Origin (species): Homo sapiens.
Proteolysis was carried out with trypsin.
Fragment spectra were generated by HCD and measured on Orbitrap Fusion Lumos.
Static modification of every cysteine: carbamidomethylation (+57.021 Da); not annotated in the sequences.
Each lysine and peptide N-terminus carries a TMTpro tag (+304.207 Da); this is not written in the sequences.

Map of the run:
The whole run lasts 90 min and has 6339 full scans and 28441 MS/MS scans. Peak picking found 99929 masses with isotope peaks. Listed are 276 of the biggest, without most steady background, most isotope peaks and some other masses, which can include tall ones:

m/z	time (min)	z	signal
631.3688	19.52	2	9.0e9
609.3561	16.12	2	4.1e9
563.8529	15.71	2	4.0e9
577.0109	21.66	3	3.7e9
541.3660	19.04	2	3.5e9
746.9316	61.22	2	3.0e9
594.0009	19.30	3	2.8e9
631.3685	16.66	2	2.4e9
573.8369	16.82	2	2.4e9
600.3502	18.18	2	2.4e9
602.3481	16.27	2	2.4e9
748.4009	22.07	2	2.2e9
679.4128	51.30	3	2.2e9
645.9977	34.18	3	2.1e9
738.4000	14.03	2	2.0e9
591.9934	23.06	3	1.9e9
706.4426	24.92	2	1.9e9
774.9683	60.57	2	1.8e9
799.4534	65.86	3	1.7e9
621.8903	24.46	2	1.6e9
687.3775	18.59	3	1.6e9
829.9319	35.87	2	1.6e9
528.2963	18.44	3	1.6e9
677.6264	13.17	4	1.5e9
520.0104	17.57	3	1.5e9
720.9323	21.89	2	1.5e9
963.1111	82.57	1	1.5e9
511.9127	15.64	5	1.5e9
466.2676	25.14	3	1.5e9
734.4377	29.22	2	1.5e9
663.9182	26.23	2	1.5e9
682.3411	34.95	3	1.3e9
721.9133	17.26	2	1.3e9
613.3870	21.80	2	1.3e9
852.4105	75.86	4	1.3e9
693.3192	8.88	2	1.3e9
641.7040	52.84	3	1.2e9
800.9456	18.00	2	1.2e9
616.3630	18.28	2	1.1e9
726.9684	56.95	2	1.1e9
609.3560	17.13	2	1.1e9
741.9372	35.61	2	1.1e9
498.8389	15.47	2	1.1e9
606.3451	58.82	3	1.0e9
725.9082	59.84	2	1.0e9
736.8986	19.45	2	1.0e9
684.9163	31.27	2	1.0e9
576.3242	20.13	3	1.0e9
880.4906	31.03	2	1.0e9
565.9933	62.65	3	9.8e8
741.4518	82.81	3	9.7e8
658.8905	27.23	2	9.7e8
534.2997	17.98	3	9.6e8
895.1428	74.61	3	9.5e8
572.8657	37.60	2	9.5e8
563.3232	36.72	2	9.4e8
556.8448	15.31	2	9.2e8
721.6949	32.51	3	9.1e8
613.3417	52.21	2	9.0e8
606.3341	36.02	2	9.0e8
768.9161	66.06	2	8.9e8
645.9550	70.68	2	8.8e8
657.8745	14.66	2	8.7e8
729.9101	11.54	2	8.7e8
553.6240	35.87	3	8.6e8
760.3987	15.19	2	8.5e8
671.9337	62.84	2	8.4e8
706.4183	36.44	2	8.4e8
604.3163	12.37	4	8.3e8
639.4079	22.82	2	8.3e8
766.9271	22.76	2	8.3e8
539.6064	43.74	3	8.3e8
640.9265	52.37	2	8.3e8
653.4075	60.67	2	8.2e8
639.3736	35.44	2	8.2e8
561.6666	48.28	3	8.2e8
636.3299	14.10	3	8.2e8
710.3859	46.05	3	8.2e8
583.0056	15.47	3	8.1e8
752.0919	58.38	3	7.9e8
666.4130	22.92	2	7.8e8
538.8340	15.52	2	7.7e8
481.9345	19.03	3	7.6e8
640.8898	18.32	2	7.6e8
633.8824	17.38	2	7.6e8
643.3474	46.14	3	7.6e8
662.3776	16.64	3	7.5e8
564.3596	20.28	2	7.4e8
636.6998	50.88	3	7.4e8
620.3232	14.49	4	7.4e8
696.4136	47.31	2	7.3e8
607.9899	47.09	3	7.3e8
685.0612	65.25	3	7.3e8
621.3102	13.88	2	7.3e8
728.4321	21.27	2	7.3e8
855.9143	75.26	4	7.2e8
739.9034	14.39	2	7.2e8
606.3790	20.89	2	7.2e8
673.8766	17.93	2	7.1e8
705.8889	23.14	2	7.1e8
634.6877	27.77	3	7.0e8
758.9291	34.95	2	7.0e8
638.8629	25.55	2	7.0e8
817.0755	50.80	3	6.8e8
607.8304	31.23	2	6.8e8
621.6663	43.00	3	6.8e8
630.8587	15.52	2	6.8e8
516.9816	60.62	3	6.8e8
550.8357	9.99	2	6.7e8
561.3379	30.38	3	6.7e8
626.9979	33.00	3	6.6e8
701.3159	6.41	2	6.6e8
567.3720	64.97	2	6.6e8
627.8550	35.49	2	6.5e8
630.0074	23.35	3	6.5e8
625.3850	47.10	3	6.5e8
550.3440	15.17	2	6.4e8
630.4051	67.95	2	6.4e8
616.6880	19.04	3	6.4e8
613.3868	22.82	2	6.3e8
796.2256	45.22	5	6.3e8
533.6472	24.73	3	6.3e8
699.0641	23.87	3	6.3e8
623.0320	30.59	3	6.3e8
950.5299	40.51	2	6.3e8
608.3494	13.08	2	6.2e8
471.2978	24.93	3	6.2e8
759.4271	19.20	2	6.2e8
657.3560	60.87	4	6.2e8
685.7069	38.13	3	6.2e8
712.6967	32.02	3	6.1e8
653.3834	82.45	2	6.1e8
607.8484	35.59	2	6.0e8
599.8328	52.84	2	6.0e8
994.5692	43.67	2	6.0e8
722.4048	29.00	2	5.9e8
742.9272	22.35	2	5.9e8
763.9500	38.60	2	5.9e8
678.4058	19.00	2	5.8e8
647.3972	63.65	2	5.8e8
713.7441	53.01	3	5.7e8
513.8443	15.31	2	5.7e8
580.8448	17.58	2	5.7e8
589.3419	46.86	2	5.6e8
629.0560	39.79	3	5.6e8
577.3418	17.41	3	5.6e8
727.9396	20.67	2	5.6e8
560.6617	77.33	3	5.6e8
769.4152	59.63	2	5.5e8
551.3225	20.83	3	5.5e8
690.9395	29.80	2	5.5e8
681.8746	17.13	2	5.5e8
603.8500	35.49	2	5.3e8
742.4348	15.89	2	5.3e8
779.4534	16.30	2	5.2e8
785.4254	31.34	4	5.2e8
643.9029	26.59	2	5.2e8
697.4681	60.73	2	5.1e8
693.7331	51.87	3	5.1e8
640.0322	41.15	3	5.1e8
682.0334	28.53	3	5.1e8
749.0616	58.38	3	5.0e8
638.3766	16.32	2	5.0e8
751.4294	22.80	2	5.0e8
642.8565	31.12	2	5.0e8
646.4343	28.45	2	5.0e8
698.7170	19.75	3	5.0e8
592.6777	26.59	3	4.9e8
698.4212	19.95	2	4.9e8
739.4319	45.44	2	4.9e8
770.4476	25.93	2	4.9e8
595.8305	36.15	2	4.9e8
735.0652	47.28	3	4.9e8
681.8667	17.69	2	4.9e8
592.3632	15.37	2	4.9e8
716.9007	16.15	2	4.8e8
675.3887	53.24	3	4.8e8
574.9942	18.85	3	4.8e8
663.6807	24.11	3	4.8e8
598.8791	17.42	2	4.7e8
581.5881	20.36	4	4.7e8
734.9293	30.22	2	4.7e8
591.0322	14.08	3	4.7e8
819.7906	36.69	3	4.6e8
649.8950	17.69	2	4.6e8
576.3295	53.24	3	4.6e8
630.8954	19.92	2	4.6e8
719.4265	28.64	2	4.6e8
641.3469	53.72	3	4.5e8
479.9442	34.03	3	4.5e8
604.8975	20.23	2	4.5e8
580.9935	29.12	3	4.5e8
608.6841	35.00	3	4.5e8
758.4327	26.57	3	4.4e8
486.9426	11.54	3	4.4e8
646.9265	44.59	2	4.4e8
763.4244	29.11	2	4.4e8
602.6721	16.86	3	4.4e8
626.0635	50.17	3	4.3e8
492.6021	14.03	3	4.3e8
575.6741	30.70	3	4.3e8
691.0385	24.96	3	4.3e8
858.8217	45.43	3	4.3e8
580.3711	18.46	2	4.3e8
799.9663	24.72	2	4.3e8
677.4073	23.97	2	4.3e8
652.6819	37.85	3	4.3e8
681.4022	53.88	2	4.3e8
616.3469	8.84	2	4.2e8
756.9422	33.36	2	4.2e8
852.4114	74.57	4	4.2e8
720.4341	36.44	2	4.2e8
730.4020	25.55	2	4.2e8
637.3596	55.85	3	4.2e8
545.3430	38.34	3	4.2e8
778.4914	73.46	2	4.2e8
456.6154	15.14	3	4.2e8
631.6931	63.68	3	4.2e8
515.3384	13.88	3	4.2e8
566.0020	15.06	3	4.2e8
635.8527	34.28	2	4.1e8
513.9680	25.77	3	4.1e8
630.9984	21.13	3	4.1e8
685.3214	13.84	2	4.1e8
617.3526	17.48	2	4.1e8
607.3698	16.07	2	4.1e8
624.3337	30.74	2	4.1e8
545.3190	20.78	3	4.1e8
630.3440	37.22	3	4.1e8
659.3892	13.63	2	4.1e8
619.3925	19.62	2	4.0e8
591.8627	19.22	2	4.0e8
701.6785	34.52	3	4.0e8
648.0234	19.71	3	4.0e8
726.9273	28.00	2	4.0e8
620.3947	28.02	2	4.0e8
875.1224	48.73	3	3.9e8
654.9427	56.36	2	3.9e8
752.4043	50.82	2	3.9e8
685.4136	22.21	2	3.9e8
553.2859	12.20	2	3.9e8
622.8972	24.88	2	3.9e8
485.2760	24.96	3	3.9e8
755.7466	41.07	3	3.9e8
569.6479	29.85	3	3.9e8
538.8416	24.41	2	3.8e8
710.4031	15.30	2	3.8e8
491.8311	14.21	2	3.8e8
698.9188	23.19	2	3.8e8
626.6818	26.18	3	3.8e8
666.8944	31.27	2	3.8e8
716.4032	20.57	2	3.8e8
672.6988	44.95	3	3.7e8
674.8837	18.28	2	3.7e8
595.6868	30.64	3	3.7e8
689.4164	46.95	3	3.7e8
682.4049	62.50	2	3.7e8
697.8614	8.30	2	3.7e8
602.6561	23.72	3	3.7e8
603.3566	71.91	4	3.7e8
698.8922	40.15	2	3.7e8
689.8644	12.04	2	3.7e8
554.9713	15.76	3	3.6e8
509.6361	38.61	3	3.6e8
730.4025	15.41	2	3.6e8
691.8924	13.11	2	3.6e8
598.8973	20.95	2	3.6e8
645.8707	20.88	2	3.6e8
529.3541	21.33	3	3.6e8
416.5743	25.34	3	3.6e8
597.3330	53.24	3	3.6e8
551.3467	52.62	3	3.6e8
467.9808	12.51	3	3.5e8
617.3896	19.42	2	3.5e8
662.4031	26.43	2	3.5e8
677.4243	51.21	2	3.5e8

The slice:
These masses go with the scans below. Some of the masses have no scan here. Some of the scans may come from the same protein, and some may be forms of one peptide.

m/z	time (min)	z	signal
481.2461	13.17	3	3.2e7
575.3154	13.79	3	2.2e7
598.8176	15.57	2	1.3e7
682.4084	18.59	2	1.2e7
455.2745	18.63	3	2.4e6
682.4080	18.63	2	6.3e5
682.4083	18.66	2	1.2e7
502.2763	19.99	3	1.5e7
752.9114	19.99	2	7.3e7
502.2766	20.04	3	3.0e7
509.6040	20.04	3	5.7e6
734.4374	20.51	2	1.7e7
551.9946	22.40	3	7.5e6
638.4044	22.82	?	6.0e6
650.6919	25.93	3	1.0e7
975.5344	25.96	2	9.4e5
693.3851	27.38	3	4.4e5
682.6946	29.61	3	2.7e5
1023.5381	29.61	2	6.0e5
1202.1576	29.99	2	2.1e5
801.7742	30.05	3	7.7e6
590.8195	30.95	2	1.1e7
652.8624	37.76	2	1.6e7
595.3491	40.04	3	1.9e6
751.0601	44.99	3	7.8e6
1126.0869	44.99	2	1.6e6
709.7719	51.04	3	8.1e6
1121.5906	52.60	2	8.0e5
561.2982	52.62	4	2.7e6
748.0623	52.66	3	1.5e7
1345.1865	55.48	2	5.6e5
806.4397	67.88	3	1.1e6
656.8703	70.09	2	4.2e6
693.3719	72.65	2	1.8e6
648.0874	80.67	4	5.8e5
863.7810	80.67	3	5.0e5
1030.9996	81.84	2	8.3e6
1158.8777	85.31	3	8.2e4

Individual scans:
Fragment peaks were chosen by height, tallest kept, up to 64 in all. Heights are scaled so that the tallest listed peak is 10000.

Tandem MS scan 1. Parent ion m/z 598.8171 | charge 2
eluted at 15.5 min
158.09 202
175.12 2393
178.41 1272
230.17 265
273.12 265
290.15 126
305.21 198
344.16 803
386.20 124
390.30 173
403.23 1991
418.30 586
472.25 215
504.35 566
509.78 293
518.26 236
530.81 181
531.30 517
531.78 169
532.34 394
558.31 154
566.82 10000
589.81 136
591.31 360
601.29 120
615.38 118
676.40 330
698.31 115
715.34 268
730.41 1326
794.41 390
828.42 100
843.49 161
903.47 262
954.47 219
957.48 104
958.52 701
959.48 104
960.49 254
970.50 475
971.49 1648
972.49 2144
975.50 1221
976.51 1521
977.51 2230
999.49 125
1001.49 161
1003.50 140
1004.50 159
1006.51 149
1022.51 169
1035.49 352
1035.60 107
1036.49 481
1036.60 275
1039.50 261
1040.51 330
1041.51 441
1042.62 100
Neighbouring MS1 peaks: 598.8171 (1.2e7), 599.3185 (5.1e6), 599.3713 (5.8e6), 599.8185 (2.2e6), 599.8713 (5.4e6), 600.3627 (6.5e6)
Proposed sequence: LNM[Oxidation]DLDR
Match probability: 99%
Source protein: Wings apart-like protein homolog (WAPL, Q7Z5K2)
Fragment matches:
  158.09 y1-NH3
  175.12 y1
  273.12 y2-NH3
  290.15 y2
  305.21 tag ion
  386.20 y3-NH3
  390.30 a1
  403.23 y3
  418.30 b1
  504.35 a2
  518.26 y4
  532.34 b2
  566.82 prec-CH4SO(2+)
  589.81 prec-H2O(2+)
  601.29 y5-CH4SO
  615.38 b3-CH4SO
  715.34 y6-CH4SO
  730.41 b4-CH4SO
  794.41 b4
  843.49 b5-CH4SO
  958.52 b6-CH4SO
  1004.50 b6-H2O
  1022.51 b6

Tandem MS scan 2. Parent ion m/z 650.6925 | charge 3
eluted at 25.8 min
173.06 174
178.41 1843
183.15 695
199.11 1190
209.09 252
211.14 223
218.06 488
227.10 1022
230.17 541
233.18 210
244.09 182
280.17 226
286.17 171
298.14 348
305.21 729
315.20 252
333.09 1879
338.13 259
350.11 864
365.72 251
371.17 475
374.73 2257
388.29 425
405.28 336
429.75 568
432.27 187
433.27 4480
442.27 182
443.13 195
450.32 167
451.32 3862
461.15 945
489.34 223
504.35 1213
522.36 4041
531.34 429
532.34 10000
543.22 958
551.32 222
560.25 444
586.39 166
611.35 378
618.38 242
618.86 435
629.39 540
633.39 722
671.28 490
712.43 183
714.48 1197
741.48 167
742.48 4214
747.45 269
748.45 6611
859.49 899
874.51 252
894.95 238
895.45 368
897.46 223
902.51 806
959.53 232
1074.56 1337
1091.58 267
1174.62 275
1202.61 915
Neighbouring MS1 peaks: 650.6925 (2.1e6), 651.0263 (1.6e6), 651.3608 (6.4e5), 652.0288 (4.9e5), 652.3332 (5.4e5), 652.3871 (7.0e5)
Proposed sequence: QVPICGDQPEAK
Match probability: 99%
Source protein: Metalloreductase STEAP3 (STEAP3, Q658P3)
Fragment matches:
  173.06 int(GD)
  183.15 int(PI-CO)
  199.11 int(PE-CO)
  209.09 int(PE-H2O)
  211.14 int(PI)
  218.06 int(CG)
  227.10 int(PE)
  244.09 int(DQ)
  298.14 int(PEA)
  305.21 tag ion
  333.09 int(CGD)
  365.72 y4-H2O(2+)
  371.17 int(PIC)
  374.73 y4(2+)
  405.28 a1
  429.75 y5-H2O(2+)
  433.27 b1
  451.32 y1
  461.15 int(CGDQ)
  504.35 a2
  522.36 y2
  532.34 b2
  543.22 int(PICGD)
  629.39 b3
  633.39 y3-H2O
  671.28 int(PICGDQ)
  714.48 a4
  742.48 b4
  748.45 y4
  859.49 y5-NH3
  874.51 a5
  902.51 b5
  959.53 b6
  1074.56 b7
  1174.62 a8
  1202.61 b8

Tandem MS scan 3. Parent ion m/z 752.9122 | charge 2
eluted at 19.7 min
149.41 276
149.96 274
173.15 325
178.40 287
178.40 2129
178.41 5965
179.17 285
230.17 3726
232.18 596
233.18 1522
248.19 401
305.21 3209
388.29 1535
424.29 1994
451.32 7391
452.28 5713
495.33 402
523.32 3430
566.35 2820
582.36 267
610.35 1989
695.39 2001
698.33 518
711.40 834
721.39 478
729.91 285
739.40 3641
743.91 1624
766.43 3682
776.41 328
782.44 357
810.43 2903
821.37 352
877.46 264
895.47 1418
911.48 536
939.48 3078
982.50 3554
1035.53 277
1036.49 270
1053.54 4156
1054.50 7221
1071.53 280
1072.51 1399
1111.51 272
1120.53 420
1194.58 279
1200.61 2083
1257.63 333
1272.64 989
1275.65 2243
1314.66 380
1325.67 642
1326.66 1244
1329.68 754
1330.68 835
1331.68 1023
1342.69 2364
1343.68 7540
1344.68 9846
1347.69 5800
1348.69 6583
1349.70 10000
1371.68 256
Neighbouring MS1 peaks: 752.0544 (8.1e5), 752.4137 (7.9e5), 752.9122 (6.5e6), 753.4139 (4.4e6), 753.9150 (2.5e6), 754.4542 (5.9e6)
Proposed sequence: FASEAEDK
Match probability: 99%
Source protein: Leucine--tRNA ligase, cytoplasmic (LARS1, Q9P2J5)
Fragment matches:
  305.21 tag ion
  424.29 a1
  451.32 y1
  452.28 b1
  495.33 a2
  523.32 b2
  566.35 y2
  582.36 a3
  610.35 b3
  695.39 y3
  711.40 a4
  721.39 b4-H2O
  739.40 b4
  743.91 prec-H2O(2+)
  766.43 y4
  782.44 a5
  810.43 b5
  877.46 y5-H2O
  895.47 y5
  911.48 a6
  939.48 b6
  982.50 y6
  1035.53 y7-H2O
  1036.49 b7-H2O
  1053.54 y7
  1054.50 b7

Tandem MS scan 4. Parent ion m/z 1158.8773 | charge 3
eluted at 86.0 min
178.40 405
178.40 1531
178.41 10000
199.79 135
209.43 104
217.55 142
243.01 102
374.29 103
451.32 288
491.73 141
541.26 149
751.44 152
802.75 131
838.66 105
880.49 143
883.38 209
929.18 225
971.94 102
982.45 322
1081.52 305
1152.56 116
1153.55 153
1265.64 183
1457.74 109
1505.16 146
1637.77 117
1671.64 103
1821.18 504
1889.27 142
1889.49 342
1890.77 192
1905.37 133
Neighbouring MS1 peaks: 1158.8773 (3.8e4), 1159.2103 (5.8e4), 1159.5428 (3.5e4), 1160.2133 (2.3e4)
Proposed sequence: SSDECVVALCDQWYLDYGEENWK
Match probability: 90%
Source protein: Leucine--tRNA ligase, cytoplasmic (LARS1, Q9P2J5)
Fragment matches:
  451.32 y1
  751.44 y3
  880.49 y4
  883.38 b5
  982.45 b6
  1081.52 b7
  1152.56 b8
  1153.55 b8+i
  1265.64 b9

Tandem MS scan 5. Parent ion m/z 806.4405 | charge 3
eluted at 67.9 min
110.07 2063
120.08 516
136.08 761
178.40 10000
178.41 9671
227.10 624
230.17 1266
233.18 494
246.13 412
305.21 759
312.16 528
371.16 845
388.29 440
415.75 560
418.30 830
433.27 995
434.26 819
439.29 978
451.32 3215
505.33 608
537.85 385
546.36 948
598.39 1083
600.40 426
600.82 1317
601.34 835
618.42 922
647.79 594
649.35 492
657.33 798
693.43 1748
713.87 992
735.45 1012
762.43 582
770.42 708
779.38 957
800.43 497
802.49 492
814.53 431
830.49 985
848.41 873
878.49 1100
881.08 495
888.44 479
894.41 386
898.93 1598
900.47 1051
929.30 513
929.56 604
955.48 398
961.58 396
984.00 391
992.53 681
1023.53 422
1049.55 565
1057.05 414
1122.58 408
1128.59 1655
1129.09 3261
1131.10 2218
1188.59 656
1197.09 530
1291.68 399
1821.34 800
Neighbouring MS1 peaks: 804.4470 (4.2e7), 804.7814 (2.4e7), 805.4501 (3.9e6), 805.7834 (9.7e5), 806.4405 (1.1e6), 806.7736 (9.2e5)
Proposed sequence: ESQISAEIELLPTNDK + a sodium ion in place of a proton (+21.982 Da) (site open)
Match probability: 40%
Source protein: AP-2 complex subunit mu (AP2M1, Q96CW1), if the peptide is right
Fragment matches:
  305.21 tag ion
  434.26 b1
  451.32 y1
  649.35 b3
  762.43 b4
  800.43 prec-H2O(3+)
  878.49 y5
  992.53 y15(2+)
  1049.55 b7

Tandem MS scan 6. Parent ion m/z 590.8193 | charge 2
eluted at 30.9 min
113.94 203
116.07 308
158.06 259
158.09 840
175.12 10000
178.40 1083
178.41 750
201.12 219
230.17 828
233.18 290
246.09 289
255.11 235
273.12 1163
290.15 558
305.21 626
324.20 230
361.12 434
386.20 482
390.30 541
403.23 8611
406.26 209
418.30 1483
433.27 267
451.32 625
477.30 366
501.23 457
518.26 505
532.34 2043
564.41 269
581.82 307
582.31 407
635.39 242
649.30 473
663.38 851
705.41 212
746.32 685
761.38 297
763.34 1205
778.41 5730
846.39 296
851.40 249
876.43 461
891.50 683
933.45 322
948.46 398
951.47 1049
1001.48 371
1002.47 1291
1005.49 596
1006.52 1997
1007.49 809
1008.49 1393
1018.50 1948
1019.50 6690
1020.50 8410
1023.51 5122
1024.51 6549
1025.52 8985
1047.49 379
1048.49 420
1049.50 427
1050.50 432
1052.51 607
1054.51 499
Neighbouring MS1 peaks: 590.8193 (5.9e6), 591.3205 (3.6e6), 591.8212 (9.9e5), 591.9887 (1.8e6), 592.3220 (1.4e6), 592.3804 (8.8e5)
Relative to scan 1, this peptide measures about 16.00 Da lighter. Shared peaks include that scan's b1, b2, y1, y2, y3 and y4. Shifted by that mass: that scan's b4 to 778.41, b6 to 1006.52.
Proposed sequence: LNMDLDR
Match probability: 99%
Source protein: Wings apart-like protein homolog (WAPL, Q7Z5K2)
Fragment matches:
  158.09 y1-NH3
  175.12 y1
  246.09 int(NM)
  273.12 y2-NH3
  290.15 y2
  305.21 tag ion
  361.12 int(NMD)
  386.20 y3-NH3
  390.30 a1
  403.23 y3
  418.30 b1
  501.23 y4-NH3
  518.26 y4
  532.34 b2
  581.82 prec-H2O(2+)
  582.31 prec-NH3(2+)
  635.39 a3
  649.30 y5
  663.38 b3
  746.32 y6-NH3
  761.38 b4-NH3
  763.34 y6
  778.41 b4
  891.50 b5
  1006.52 b6

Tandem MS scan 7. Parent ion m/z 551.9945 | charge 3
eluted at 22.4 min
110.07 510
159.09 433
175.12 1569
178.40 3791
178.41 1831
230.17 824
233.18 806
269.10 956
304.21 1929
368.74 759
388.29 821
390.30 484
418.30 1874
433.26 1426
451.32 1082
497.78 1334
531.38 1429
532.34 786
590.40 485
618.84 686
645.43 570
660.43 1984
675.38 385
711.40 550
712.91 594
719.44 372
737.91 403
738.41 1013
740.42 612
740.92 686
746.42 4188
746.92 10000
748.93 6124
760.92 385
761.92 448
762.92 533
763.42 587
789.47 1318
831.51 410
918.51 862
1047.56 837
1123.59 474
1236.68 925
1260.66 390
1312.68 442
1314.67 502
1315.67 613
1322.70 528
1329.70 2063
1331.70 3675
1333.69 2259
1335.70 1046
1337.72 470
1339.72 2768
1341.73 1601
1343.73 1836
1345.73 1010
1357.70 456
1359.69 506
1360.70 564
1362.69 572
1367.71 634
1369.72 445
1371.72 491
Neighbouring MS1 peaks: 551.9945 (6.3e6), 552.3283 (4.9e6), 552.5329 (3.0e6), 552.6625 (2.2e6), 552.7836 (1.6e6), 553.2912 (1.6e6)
Proposed sequence: LLEEEEKR
Match probability: 99%
Source protein: Splicing factor YJU2 (YJU2, Q9BW85)
Fragment matches:
  175.12 y1
  304.21 y2(2+)
  368.74 y3(2+)
  390.30 a1
  418.30 b1
  433.26 y4(2+)
  497.78 y5(2+)
  531.38 b2
  590.40 y2-NH3
  618.84 y7(2+)
  660.43 b3
  719.44 y3-NH3
  789.47 b4
  918.51 b5
  1047.56 b6
  1123.59 y6
  1236.68 y7

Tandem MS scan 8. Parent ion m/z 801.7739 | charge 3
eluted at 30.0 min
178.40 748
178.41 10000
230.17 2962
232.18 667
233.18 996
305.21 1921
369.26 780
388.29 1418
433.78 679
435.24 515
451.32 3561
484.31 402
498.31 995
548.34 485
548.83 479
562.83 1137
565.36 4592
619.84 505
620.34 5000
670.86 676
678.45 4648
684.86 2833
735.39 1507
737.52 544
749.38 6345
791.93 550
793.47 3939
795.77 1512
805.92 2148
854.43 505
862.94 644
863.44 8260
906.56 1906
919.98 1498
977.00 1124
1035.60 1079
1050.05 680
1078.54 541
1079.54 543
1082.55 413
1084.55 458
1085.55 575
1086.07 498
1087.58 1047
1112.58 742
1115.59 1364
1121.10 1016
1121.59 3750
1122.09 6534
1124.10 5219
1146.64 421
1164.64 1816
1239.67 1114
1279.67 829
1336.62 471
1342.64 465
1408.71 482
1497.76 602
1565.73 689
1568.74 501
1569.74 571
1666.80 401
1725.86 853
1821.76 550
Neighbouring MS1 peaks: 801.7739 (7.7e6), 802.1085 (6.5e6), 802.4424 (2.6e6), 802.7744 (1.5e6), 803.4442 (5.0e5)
Proposed sequence: KEEEDEELDLNK
Match probability: 99%
Source protein: Wings apart-like protein homolog (WAPL, Q7Z5K2)
Fragment matches:
  305.21 tag ion
  369.26 b1(2+)
  433.78 b2(2+)
  451.32 y1
  498.31 b3(2+)
  548.34 y2-NH3
  562.83 b4(2+)
  565.36 y2
  620.34 b5(2+)
  678.45 y3
  684.86 b6(2+)
  737.52 b1
  749.38 b7(2+)
  793.47 y4
  795.77 prec-H2O(3+)
  805.92 b8(2+)
  854.43 b9-H2O(2+)
  863.44 b9(2+)
  906.56 y5
  919.98 b10(2+)
  977.00 b11(2+)
  1035.60 y6
  1146.64 y7-H2O
  1164.64 y7
  1239.67 b5
  1279.67 y8
  1408.71 y9
  1497.76 b7
  1666.80 y11
  1725.86 b9

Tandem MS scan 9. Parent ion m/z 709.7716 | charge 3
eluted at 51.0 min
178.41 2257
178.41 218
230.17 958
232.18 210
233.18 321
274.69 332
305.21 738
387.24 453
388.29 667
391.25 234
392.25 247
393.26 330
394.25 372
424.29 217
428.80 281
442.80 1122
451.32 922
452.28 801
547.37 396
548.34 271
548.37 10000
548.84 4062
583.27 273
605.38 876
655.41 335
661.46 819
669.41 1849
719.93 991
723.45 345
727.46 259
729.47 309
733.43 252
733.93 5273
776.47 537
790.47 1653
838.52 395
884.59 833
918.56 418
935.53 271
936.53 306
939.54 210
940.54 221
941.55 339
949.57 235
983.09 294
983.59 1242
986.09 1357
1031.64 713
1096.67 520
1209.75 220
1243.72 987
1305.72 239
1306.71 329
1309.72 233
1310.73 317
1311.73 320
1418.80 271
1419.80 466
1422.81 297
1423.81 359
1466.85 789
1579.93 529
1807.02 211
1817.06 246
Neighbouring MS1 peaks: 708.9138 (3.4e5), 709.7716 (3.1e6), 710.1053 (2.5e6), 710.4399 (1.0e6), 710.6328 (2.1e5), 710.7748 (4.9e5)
Proposed sequence: FKPDIQEIPK
Match probability: 99%
Source protein: Wings apart-like protein homolog (WAPL, Q7Z5K2)
Fragment matches:
  274.69 y2(2+)
  305.21 tag ion
  387.24 y4-NH3(2+)
  424.29 a1
  442.80 b2(2+)
  451.32 y1
  452.28 b1
  548.37 y2
  548.84 b4(2+)
  583.27 int(PDIQE)
  605.38 b5(2+)
  661.46 y3
  669.41 b6(2+)
  733.93 b7(2+)
  790.47 b8(2+)
  838.52 y9(2+)
  884.59 b2
  918.56 y5
  1031.64 y6
  1096.67 b4
  1209.75 b5
  1243.72 y8
  1466.85 b7
  1579.93 b8

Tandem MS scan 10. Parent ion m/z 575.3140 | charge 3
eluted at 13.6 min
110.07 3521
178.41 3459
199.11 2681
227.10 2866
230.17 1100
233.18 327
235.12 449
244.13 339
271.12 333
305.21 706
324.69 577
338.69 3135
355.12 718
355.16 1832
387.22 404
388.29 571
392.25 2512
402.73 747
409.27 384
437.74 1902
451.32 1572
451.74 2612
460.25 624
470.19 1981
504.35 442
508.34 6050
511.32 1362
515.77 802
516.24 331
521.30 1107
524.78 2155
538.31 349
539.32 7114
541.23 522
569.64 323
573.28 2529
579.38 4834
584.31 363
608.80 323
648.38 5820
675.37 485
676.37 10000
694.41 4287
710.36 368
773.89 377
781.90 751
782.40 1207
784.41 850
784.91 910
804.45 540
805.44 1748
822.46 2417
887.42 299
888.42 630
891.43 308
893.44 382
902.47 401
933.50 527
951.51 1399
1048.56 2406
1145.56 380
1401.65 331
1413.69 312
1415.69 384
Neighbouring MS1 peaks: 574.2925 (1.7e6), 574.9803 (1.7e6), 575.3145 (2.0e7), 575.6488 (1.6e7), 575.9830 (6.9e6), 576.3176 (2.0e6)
Proposed sequence: SFHPEQDAGK
Match probability: 99%
Source protein: WD repeat-containing protein 18 (WDR18, Q9BV38)
Fragment matches:
  110.07 immonium H
  199.11 int(PE-CO)
  227.10 int(PE)
  235.12 int(HP)
  305.21 tag ion
  338.69 b3(2+)
  355.16 int(PEQ)
  387.22 b4(2+)
  392.25 b1
  402.73 y5-H2O(2+)
  451.32 y1
  451.74 b5(2+)
  470.19 int(PEQD)
  508.34 y2
  511.32 a2
  515.77 b6(2+)
  521.30 b2-H2O
  524.78 y7(2+)
  539.32 b2
  541.23 int(PEQDA)
  569.64 prec-NH3(3+)
  573.28 b7(2+)
  579.38 y3
  584.31 y8-H2O(2+)
  608.80 b8(2+)
  648.38 a3
  676.37 b3
  694.41 y4
  804.45 y5-H2O
  805.44 y5-NH3
  822.46 y5
  902.47 b5
  933.50 y6-H2O
  951.51 y6
  1048.56 y7
  1145.56 b7

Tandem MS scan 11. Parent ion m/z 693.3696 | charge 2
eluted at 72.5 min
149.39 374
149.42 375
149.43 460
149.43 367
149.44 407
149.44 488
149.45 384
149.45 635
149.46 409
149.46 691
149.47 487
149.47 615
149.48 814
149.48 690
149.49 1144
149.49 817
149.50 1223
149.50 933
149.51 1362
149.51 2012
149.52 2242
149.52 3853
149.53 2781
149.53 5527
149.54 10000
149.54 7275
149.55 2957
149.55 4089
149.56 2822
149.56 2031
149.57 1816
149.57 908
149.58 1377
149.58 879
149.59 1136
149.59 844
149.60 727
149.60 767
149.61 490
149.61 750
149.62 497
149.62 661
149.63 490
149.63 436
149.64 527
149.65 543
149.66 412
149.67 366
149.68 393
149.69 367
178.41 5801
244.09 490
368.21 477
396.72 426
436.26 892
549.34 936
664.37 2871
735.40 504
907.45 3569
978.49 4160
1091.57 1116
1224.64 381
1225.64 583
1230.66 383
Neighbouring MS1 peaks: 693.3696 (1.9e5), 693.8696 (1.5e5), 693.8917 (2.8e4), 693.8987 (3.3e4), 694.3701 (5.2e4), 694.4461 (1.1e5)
Proposed sequence: MIDAGDALIY
Match probability: 80%
Source protein: Leucine--tRNA ligase, cytoplasmic (LARS1, Q9P2J5), if the peptide is right
Fragment matches:
  436.26 b1
  549.34 b2
  664.37 b3
  735.40 b4
  907.45 b6
  978.49 b7
  1091.57 b8

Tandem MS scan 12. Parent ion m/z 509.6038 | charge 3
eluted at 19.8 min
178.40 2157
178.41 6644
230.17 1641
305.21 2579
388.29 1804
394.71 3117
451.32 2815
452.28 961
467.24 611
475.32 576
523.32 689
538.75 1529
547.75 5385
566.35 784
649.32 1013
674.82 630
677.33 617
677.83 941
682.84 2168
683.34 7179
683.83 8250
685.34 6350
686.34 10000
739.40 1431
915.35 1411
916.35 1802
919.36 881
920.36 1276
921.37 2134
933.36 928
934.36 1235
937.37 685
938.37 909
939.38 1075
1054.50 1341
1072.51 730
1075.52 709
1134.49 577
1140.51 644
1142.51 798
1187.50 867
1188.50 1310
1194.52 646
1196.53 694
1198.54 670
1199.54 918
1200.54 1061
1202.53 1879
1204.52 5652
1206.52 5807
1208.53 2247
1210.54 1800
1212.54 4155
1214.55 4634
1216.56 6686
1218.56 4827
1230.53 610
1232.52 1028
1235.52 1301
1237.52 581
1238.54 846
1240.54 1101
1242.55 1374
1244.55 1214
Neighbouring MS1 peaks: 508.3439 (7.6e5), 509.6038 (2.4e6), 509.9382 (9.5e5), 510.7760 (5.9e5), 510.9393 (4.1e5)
Proposed sequence: FASEAEDK + a sodium ion in place of a proton (+21.982 Da) (site open)
Match probability: 40%
Source protein: Leucine--tRNA ligase, cytoplasmic (LARS1, Q9P2J5), if the peptide is right
Fragment matches:
  305.21 tag ion
  394.71 y4(2+)
  451.32 y1
  452.28 b1
  523.32 b2
  566.35 y2
  739.40 b4
  1075.52 y7

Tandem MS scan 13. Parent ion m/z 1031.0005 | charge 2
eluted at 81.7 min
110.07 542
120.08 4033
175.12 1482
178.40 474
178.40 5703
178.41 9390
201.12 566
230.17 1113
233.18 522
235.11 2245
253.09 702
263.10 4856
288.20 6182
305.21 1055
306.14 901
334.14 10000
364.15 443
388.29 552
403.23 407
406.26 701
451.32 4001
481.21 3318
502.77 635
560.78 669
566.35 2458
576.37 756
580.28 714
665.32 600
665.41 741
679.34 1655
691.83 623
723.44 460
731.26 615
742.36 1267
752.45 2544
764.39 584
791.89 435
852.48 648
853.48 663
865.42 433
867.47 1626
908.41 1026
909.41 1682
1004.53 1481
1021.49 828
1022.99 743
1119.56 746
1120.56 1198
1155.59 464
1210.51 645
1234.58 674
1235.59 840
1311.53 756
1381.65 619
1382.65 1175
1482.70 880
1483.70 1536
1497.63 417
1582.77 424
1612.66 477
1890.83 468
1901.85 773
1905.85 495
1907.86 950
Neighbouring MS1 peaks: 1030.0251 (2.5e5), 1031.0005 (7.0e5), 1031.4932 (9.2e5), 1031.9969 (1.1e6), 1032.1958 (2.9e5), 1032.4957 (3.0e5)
Proposed sequence: TGLFEWDNDFEDIR
Match probability: 99%
Source protein: Wings apart-like protein homolog (WAPL, Q7Z5K2)
Fragment matches:
  120.08 immonium F
  175.12 y1
  288.20 y2
  305.21 tag ion
  403.23 y3
  406.26 b1
  576.37 b3
  679.34 y5
  723.44 b4
  852.48 b5
  853.48 b5+i
  908.41 y7
  1382.65 b9

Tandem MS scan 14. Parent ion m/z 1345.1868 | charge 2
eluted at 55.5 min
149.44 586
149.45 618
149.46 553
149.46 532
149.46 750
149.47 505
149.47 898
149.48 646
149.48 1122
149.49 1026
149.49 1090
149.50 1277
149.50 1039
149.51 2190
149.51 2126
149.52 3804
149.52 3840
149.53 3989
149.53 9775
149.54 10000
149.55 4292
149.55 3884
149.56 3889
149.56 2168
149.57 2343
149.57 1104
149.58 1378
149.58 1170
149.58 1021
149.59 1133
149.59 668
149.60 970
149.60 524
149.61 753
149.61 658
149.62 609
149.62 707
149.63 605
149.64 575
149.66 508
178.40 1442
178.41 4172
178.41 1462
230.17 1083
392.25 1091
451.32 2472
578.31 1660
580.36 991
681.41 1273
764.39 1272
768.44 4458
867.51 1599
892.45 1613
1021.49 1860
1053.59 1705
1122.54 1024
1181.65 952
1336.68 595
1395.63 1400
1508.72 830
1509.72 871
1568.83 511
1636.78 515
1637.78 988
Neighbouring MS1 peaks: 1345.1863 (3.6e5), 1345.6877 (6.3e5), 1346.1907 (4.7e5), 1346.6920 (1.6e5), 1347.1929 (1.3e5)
Proposed sequence: SGEWQETSGEIQWVSTEK
Match probability: 99%
Source protein: Wings apart-like protein homolog (WAPL, Q7Z5K2)
Fragment matches:
  392.25 b1
  451.32 y1
  578.31 b3
  580.36 y2
  681.41 y3
  764.39 b4
  768.44 y4
  867.51 y5
  892.45 b5
  1021.49 b6
  1053.59 y6
  1122.54 b7
  1181.65 y7
  1336.68 prec-NH3(2+)
  1395.63 b10
  1508.72 b11
  1509.72 b11+i
  1636.78 b12
  1637.78 b12+i

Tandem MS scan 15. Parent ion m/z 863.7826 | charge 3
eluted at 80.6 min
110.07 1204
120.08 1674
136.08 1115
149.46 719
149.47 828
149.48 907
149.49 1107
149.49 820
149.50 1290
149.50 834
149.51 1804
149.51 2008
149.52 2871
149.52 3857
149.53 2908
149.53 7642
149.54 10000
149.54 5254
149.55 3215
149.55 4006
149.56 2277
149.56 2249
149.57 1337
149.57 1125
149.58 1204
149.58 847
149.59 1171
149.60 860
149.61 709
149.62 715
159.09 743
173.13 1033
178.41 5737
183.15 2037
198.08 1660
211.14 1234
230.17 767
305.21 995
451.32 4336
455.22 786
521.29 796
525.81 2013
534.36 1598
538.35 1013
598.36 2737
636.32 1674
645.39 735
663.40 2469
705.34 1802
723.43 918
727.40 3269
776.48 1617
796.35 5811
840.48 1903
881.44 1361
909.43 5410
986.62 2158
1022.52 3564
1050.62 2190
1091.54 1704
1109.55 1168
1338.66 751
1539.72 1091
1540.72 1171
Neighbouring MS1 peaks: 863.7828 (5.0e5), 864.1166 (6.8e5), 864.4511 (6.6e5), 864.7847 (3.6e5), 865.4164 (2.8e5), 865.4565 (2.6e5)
Proposed sequence: SEDCILSLDSDPLLEM[Oxidation]K
Match probability: 99%
Source protein: Wings apart-like protein homolog (WAPL, Q7Z5K2)
Fragment matches:
  305.21 tag ion
  451.32 y1
  521.29 b2
  525.81 y6(2+)
  534.36 y2-CH4SO
  598.36 y2
  636.32 b3
  663.40 y3-CH4SO
  727.40 y3
  776.48 y4-CH4SO
  796.35 b4
  840.48 y4
  881.44 a5
  909.43 b5
  986.62 y6-CH4SO
  1022.52 b6
  1050.62 y6
  1091.54 b7-H2O
  1109.55 b7
  1539.72 b11
  1540.72 b11+i

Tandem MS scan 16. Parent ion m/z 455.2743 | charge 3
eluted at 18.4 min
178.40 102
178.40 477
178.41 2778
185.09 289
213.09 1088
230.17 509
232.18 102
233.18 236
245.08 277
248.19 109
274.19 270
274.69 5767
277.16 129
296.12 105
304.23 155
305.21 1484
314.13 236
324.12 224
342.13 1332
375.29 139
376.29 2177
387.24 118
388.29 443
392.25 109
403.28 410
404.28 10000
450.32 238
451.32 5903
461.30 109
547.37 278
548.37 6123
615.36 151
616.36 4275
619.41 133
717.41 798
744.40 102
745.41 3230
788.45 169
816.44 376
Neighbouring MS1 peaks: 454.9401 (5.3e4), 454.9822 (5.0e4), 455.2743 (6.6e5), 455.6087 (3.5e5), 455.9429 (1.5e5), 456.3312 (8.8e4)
Proposed sequence: VPDEAPK
Match probability: 95%
Source protein: Metalloreductase STEAP3 (STEAP3, Q658P3)
Fragment matches:
  185.09 int(PD-CO)
  213.09 int(PD)
  245.08 int(DE)
  274.69 y2(2+)
  305.21 tag ion
  324.12 int(PDE-H2O)
  342.13 int(PDE)
  376.29 a1
  404.28 b1
  451.32 y1
  548.37 y2
  616.36 b3
  619.41 y3
  717.41 a4
  745.41 b4
  788.45 a5
  816.44 b5

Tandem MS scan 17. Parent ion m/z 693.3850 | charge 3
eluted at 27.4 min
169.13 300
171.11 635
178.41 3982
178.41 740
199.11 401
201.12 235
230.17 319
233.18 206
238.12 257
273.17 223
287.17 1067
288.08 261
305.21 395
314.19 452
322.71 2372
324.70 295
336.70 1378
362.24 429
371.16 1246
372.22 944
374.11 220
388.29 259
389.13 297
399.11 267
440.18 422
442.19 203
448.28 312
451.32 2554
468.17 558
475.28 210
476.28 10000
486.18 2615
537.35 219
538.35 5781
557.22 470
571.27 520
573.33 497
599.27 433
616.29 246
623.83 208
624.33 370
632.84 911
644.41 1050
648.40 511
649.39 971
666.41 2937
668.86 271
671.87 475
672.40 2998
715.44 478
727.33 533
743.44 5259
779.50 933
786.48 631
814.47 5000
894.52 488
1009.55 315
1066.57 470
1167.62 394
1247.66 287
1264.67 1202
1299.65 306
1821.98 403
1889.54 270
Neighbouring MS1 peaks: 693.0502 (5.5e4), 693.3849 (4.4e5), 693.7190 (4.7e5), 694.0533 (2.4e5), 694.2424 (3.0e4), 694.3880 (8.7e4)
Proposed sequence: GNPVAAPTGDDLQSK
Match probability: 99%
Source protein: Zinc finger protein 445 (ZNF445, P59923)
Fragment matches:
  171.11 int(VA)
  199.11 int(PT)
  288.08 int(GDD)
  305.21 tag ion
  324.70 y3-H2O(2+)
  362.24 b1
  371.16 int(PTGD)
  389.13 int(TGDD)
  448.28 a2
  451.32 y1
  476.28 b2
  486.18 int(PTGDD)
  538.35 y2
  573.33 b3
  599.27 int(PTGDDL)
  623.83 y9-H2O(2+)
  624.33 y9-NH3(2+)
  632.84 y9(2+)
  644.41 a4
  648.40 y3-H2O
  649.39 y3-NH3
  666.41 y3
  672.40 b4
  715.44 a5
  743.44 b5
  779.50 y4
  786.48 a6
  814.47 b6
  894.52 y5
  1009.55 y6
  1066.57 y7
  1167.62 y8
  1247.66 y9-NH3
  1264.67 y9
  1299.65 b11

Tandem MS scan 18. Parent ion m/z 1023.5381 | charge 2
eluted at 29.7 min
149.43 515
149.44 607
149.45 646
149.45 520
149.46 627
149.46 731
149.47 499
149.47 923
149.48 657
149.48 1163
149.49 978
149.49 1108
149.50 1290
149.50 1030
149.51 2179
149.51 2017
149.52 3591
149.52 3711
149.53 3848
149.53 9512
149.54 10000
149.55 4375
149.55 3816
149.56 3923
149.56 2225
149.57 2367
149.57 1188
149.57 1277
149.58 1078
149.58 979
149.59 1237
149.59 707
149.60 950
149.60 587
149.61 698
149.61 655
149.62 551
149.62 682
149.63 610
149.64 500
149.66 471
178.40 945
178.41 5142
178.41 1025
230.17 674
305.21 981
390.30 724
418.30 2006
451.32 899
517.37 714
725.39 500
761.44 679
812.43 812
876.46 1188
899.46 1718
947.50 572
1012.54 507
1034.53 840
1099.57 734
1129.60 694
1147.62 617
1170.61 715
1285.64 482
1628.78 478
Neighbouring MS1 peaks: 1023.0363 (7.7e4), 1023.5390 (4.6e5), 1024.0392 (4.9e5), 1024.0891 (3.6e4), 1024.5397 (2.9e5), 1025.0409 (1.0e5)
Proposed sequence: IVEDDASISSCNK
Match probability: 99%
Source protein: Wings apart-like protein homolog (WAPL, Q7Z5K2)
Fragment matches:
  305.21 tag ion
  390.30 a1
  418.30 b1
  451.32 y1
  517.37 b2
  725.39 y3
  761.44 b4
  812.43 y4
  876.46 b5
  899.46 y5
  947.50 b6
  1012.54 y6
  1034.53 b7
  1099.57 y7
  1129.60 b8-H2O
  1147.62 b8
  1170.61 y8
  1285.64 y9
  1628.78 y12

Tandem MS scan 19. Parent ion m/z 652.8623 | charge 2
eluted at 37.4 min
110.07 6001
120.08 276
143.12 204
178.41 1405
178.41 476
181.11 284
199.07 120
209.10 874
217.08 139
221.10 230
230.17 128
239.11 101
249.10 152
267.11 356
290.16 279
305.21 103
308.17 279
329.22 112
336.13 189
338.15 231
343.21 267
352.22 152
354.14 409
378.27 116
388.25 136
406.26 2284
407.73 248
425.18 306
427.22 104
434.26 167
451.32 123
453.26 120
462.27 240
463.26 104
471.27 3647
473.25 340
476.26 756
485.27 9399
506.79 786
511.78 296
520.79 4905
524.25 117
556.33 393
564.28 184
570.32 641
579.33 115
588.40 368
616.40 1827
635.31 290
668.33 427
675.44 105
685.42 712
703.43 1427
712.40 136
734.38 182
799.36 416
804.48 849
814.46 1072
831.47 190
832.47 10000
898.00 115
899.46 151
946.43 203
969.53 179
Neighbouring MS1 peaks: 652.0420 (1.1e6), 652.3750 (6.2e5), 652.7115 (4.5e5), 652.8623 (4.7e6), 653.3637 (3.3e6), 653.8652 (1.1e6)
Proposed sequence: TPISEHAVF
Match probability: 99%
Source protein: Leucine--tRNA ligase, cytoplasmic (LARS1, Q9P2J5)
Fragment matches:
  110.07 immonium H
  120.08 immonium F
  181.11 int(HA-CO)
  199.07 int(SE-H2O)
  209.10 int(HA)
  217.08 int(SE)
  239.11 int(EH-CO)
  249.10 int(EH-H2O)
  267.11 int(EH)
  305.21 tag ion
  308.17 int(HAV)
  336.13 int(SEH-H2O)
  338.15 int(EHA)
  354.14 int(SEH)
  378.27 a1
  406.26 b1
  425.18 int(SEHA)
  427.22 int(PISE)
  473.25 y4
  476.26 b6-H2O(2+)
  485.27 b6(2+)
  511.78 b7-H2O(2+)
  520.79 b7(2+)
  564.28 int(PISEH)
  570.32 b8(2+)
  588.40 a3
  616.40 b3
  635.31 int(PISEHA)
  675.44 a4
  685.42 b4-H2O
  703.43 b4
  804.48 a5
  814.46 b5-H2O
  832.47 b5
  899.46 y8
  969.53 b6

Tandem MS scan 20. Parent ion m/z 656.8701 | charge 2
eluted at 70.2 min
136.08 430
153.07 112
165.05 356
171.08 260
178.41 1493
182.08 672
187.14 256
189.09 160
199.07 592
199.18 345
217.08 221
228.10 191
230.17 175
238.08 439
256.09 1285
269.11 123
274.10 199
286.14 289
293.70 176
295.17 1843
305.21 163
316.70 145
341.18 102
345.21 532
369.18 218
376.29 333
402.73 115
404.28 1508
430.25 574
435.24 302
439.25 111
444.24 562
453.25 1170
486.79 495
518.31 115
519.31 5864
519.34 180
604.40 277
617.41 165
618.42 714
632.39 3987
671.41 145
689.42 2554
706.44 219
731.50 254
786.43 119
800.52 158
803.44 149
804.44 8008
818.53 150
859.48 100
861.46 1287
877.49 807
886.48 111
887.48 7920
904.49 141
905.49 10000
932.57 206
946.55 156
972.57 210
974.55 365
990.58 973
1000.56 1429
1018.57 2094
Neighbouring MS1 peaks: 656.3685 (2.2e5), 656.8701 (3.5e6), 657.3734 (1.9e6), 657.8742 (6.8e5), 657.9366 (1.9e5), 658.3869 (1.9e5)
Proposed sequence: VDIGDTIIY
Match probability: 99%
Source protein: Leucine--tRNA ligase, cytoplasmic (LARS1, Q9P2J5)
Fragment matches:
  136.08 immonium Y
  182.08 y1
  189.09 int(DT-CO)
  199.07 int(DT-H2O)
  217.08 int(DT)
  256.09 int(GDT-H2O)
  274.10 int(GDT)
  286.14 int(DIG)
  295.17 y2
  305.21 tag ion
  376.29 a1
  404.28 b1
  519.31 b2
  604.40 a3
  632.39 b3
  671.41 b4-H2O
  689.42 b4
  786.43 b5-H2O
  804.44 b5
  877.49 a6
  887.48 b6-H2O
  905.49 b6
  990.58 a7
  1000.56 b7-H2O
  1018.57 b7

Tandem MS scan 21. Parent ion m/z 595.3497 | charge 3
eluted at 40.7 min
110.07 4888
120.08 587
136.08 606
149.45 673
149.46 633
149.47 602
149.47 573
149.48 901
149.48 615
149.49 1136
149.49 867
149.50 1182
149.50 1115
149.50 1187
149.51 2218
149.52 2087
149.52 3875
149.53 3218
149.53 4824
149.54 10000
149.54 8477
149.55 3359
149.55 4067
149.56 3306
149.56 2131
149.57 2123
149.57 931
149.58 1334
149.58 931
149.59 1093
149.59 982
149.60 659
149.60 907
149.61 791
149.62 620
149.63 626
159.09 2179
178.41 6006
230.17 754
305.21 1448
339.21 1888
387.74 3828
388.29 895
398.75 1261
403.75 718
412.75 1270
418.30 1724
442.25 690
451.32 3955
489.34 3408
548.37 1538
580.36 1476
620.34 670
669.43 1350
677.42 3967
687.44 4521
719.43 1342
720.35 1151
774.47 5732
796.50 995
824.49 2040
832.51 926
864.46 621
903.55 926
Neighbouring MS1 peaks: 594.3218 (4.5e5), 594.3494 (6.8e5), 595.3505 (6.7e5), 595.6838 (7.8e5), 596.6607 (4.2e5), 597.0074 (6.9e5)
Proposed sequence: LAPTHWPPEK
Match probability: 99%
Source protein: GDP-fucose protein O-fucosyltransferase 1 (POFUT1, Q9H488)
Fragment matches:
  110.07 immonium H
  159.09 immonium W
  305.21 tag ion
  339.21 y3(2+)
  387.74 y4(2+)
  403.75 b5-H2O(2+)
  412.75 b5(2+)
  418.30 b1
  451.32 y1
  489.34 b2
  580.36 y2
  669.43 b4-H2O
  677.42 y3
  687.44 b4
  774.47 y4
  796.50 a5
  824.49 b5

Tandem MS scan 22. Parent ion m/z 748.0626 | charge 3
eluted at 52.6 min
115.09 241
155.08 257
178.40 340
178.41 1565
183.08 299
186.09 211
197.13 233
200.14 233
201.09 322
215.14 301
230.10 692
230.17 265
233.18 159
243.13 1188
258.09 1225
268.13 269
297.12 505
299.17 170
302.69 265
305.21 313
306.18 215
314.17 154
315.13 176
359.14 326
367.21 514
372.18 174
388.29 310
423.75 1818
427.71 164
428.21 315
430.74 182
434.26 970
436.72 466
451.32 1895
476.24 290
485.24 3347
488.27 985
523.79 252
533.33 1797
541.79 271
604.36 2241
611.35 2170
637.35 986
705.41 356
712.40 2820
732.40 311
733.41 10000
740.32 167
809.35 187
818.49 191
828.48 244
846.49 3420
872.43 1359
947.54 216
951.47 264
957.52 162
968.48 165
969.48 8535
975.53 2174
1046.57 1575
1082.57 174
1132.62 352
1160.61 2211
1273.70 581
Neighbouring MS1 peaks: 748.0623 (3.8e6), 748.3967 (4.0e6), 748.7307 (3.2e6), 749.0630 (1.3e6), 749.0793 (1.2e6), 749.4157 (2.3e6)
Proposed sequence: EVAELEANLPCTCK
Match probability: 99%
Source protein: NEDD8-conjugating enzyme UBE2F (UBE2F, Q969M7)
Fragment matches:
  183.08 int(AE-H2O)
  186.09 int(AN)
  201.09 int(AE)
  215.14 int(EL-CO)
  230.10 int(PC-CO)
  243.13 int(EL)
  258.09 int(PC)
  297.12 int(EAN-H2O)
  299.17 int(ANL)
  305.21 tag ion
  306.18 y2(2+)
  314.17 int(AEL)
  315.13 int(EAN)
  359.14 int(PCT)
  372.18 int(ELE)
  427.71 y4-H2O(2+)
  428.21 int(LEAN)
  434.26 b1
  436.72 y4(2+)
  451.32 y1
  476.24 y5-H2O(2+)
  485.24 y5(2+)
  533.33 b2
  541.79 y6(2+)
  604.36 b3
  611.35 y2
  705.41 a4
  712.40 y3
  733.41 b4
  818.49 a5
  828.48 b5-H2O
  846.49 b5
  872.43 y4
  947.54 a6
  951.47 y5-H2O
  957.52 b6-H2O
  969.48 y5
  975.53 b6
  1046.57 b7
  1082.57 y6
  1132.62 a8
  1160.61 b8
  1273.70 b9

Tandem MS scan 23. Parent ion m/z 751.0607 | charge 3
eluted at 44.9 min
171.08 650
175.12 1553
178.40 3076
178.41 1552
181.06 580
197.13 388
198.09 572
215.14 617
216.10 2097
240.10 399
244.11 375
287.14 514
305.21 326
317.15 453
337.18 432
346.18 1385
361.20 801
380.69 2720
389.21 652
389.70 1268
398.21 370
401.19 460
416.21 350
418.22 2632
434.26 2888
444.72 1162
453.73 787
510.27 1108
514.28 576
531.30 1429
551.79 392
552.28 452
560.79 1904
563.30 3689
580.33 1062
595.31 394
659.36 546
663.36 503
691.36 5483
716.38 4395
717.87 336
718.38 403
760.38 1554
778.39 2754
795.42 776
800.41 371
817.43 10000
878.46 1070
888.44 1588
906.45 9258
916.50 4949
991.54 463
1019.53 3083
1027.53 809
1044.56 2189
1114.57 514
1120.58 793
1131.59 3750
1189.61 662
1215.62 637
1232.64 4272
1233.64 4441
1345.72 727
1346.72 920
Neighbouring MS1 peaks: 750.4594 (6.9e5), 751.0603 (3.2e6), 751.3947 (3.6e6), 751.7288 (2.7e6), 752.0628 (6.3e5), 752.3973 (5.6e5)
Proposed sequence: EEQSQITSQVTGQIGWR
Match probability: 99%
Source protein: AP-2 complex subunit mu (AP2M1, Q96CW1)
Fragment matches:
  175.12 y1
  197.13 int(IT-H2O)
  198.09 int(QS-H2O)
  215.14 int(IT)
  216.10 int(QS)
  244.11 int(GW)
  287.14 int(TGQ)
  305.21 tag ion
  317.15 int(TSQ)
  361.20 y2
  401.19 y3-NH3
  416.21 int(TSQV)
  418.22 y3
  434.26 b1
  514.28 y4-NH3
  531.30 y4
  563.30 b2
  659.36 y5
  663.36 a3
  691.36 b3
  716.38 y6
  760.38 b4-H2O
  778.39 b4
  800.41 y7-NH3
  817.43 y7
  878.46 a5
  888.44 b5-H2O
  906.45 b5
  916.50 y8
  991.54 a6
  1019.53 b6
  1027.53 y9-NH3
  1044.56 y9
  1114.57 y10-NH3
  1120.58 b7
  1131.59 y10
  1189.61 b8-H2O
  1215.62 y11-NH3
  1232.64 y11
  1233.64 y11+i
  1345.72 y12
  1346.72 y12+i

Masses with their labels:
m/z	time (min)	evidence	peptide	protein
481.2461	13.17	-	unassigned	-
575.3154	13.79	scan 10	SFHPEQDAGK	WDR18
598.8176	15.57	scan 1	LNM[Oxidation]DLDR	WAPL
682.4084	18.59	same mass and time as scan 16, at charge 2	VPDEAPK	STEAP3
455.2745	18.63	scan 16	VPDEAPK	STEAP3
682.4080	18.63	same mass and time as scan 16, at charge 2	VPDEAPK	STEAP3
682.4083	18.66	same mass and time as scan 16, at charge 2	VPDEAPK	STEAP3
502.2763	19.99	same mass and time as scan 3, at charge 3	FASEAEDK	LARS1
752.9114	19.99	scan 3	FASEAEDK	LARS1
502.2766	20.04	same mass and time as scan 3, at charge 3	FASEAEDK	LARS1
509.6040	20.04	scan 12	FASEAEDK with a sodium ion in place of a proton (+21.982 Da) (unlocalised) (only a guess)	LARS1, if the peptide is right
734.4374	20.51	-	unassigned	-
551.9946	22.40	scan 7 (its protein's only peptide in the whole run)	LLEEEEKR	YJU2 (rests on one peptide)
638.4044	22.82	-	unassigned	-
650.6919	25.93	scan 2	QVPICGDQPEAK	STEAP3
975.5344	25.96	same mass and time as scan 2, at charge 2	QVPICGDQPEAK	STEAP3
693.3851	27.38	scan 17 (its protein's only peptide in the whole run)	GNPVAAPTGDDLQSK	ZNF445 (rests on one peptide)
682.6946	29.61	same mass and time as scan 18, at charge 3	IVEDDASISSCNK	WAPL
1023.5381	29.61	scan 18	IVEDDASISSCNK	WAPL
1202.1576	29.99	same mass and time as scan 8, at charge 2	KEEEDEELDLNK	WAPL
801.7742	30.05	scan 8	KEEEDEELDLNK	WAPL
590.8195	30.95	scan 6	LNMDLDR	WAPL
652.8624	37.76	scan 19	TPISEHAVF	LARS1
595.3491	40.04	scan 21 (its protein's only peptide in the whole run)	LAPTHWPPEK	POFUT1 (rests on one peptide)
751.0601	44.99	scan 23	EEQSQITSQVTGQIGWR	AP2M1
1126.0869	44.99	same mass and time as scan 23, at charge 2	EEQSQITSQVTGQIGWR	AP2M1
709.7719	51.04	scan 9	FKPDIQEIPK	WAPL
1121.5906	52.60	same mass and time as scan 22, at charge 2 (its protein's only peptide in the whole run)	EVAELEANLPCTCK	UBE2F (rests on one peptide)
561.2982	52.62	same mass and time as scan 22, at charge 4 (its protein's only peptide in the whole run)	EVAELEANLPCTCK	UBE2F (rests on one peptide)
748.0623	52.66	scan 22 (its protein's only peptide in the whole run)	EVAELEANLPCTCK	UBE2F (rests on one peptide)
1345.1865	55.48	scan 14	SGEWQETSGEIQWVSTEK	WAPL
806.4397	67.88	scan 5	ESQISAEIELLPTNDK and a sodium ion in place of a proton (+21.982 Da), position not fixed by the fragments (only a guess)	AP2M1, if the peptide is right
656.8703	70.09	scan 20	VDIGDTIIY	LARS1
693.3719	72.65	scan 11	MIDAGDALIY (uncertain)	LARS1, if the peptide is right
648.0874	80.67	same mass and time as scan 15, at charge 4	SEDCILSLDSDPLLEM[Oxidation]K	WAPL
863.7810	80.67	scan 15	SEDCILSLDSDPLLEM[Oxidation]K	WAPL
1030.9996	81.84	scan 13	TGLFEWDNDFEDIR	WAPL
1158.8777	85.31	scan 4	SSDECVVALCDQWYLDYGEENWK	LARS1

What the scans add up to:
- Scans 1, 6, 8, 9, 13, 14, 15 and 18: 7 peptides of Wings apart-like protein homolog (WAPL, Q7Z5K2). These scans cover residues 51-60, 150-162, 234-264, 732-738, 1069-1086 and 1096-1107 of its 1190 residues.
- Scans 2 and 16: 2 peptides of Metalloreductase STEAP3 (STEAP3, Q658P3). These scans cover residues 24-30 and 164-175 of its 488 residues.
- Scans 3, 4, 19 and 20: 4 peptides of Leucine--tRNA ligase, cytoplasmic (LARS1, Q9P2J5). These scans cover residues 518-540, 1040-1047, 1139-1147 and 1165-1173 of its 1176 residues. Scans 11 and 12 may belong here too.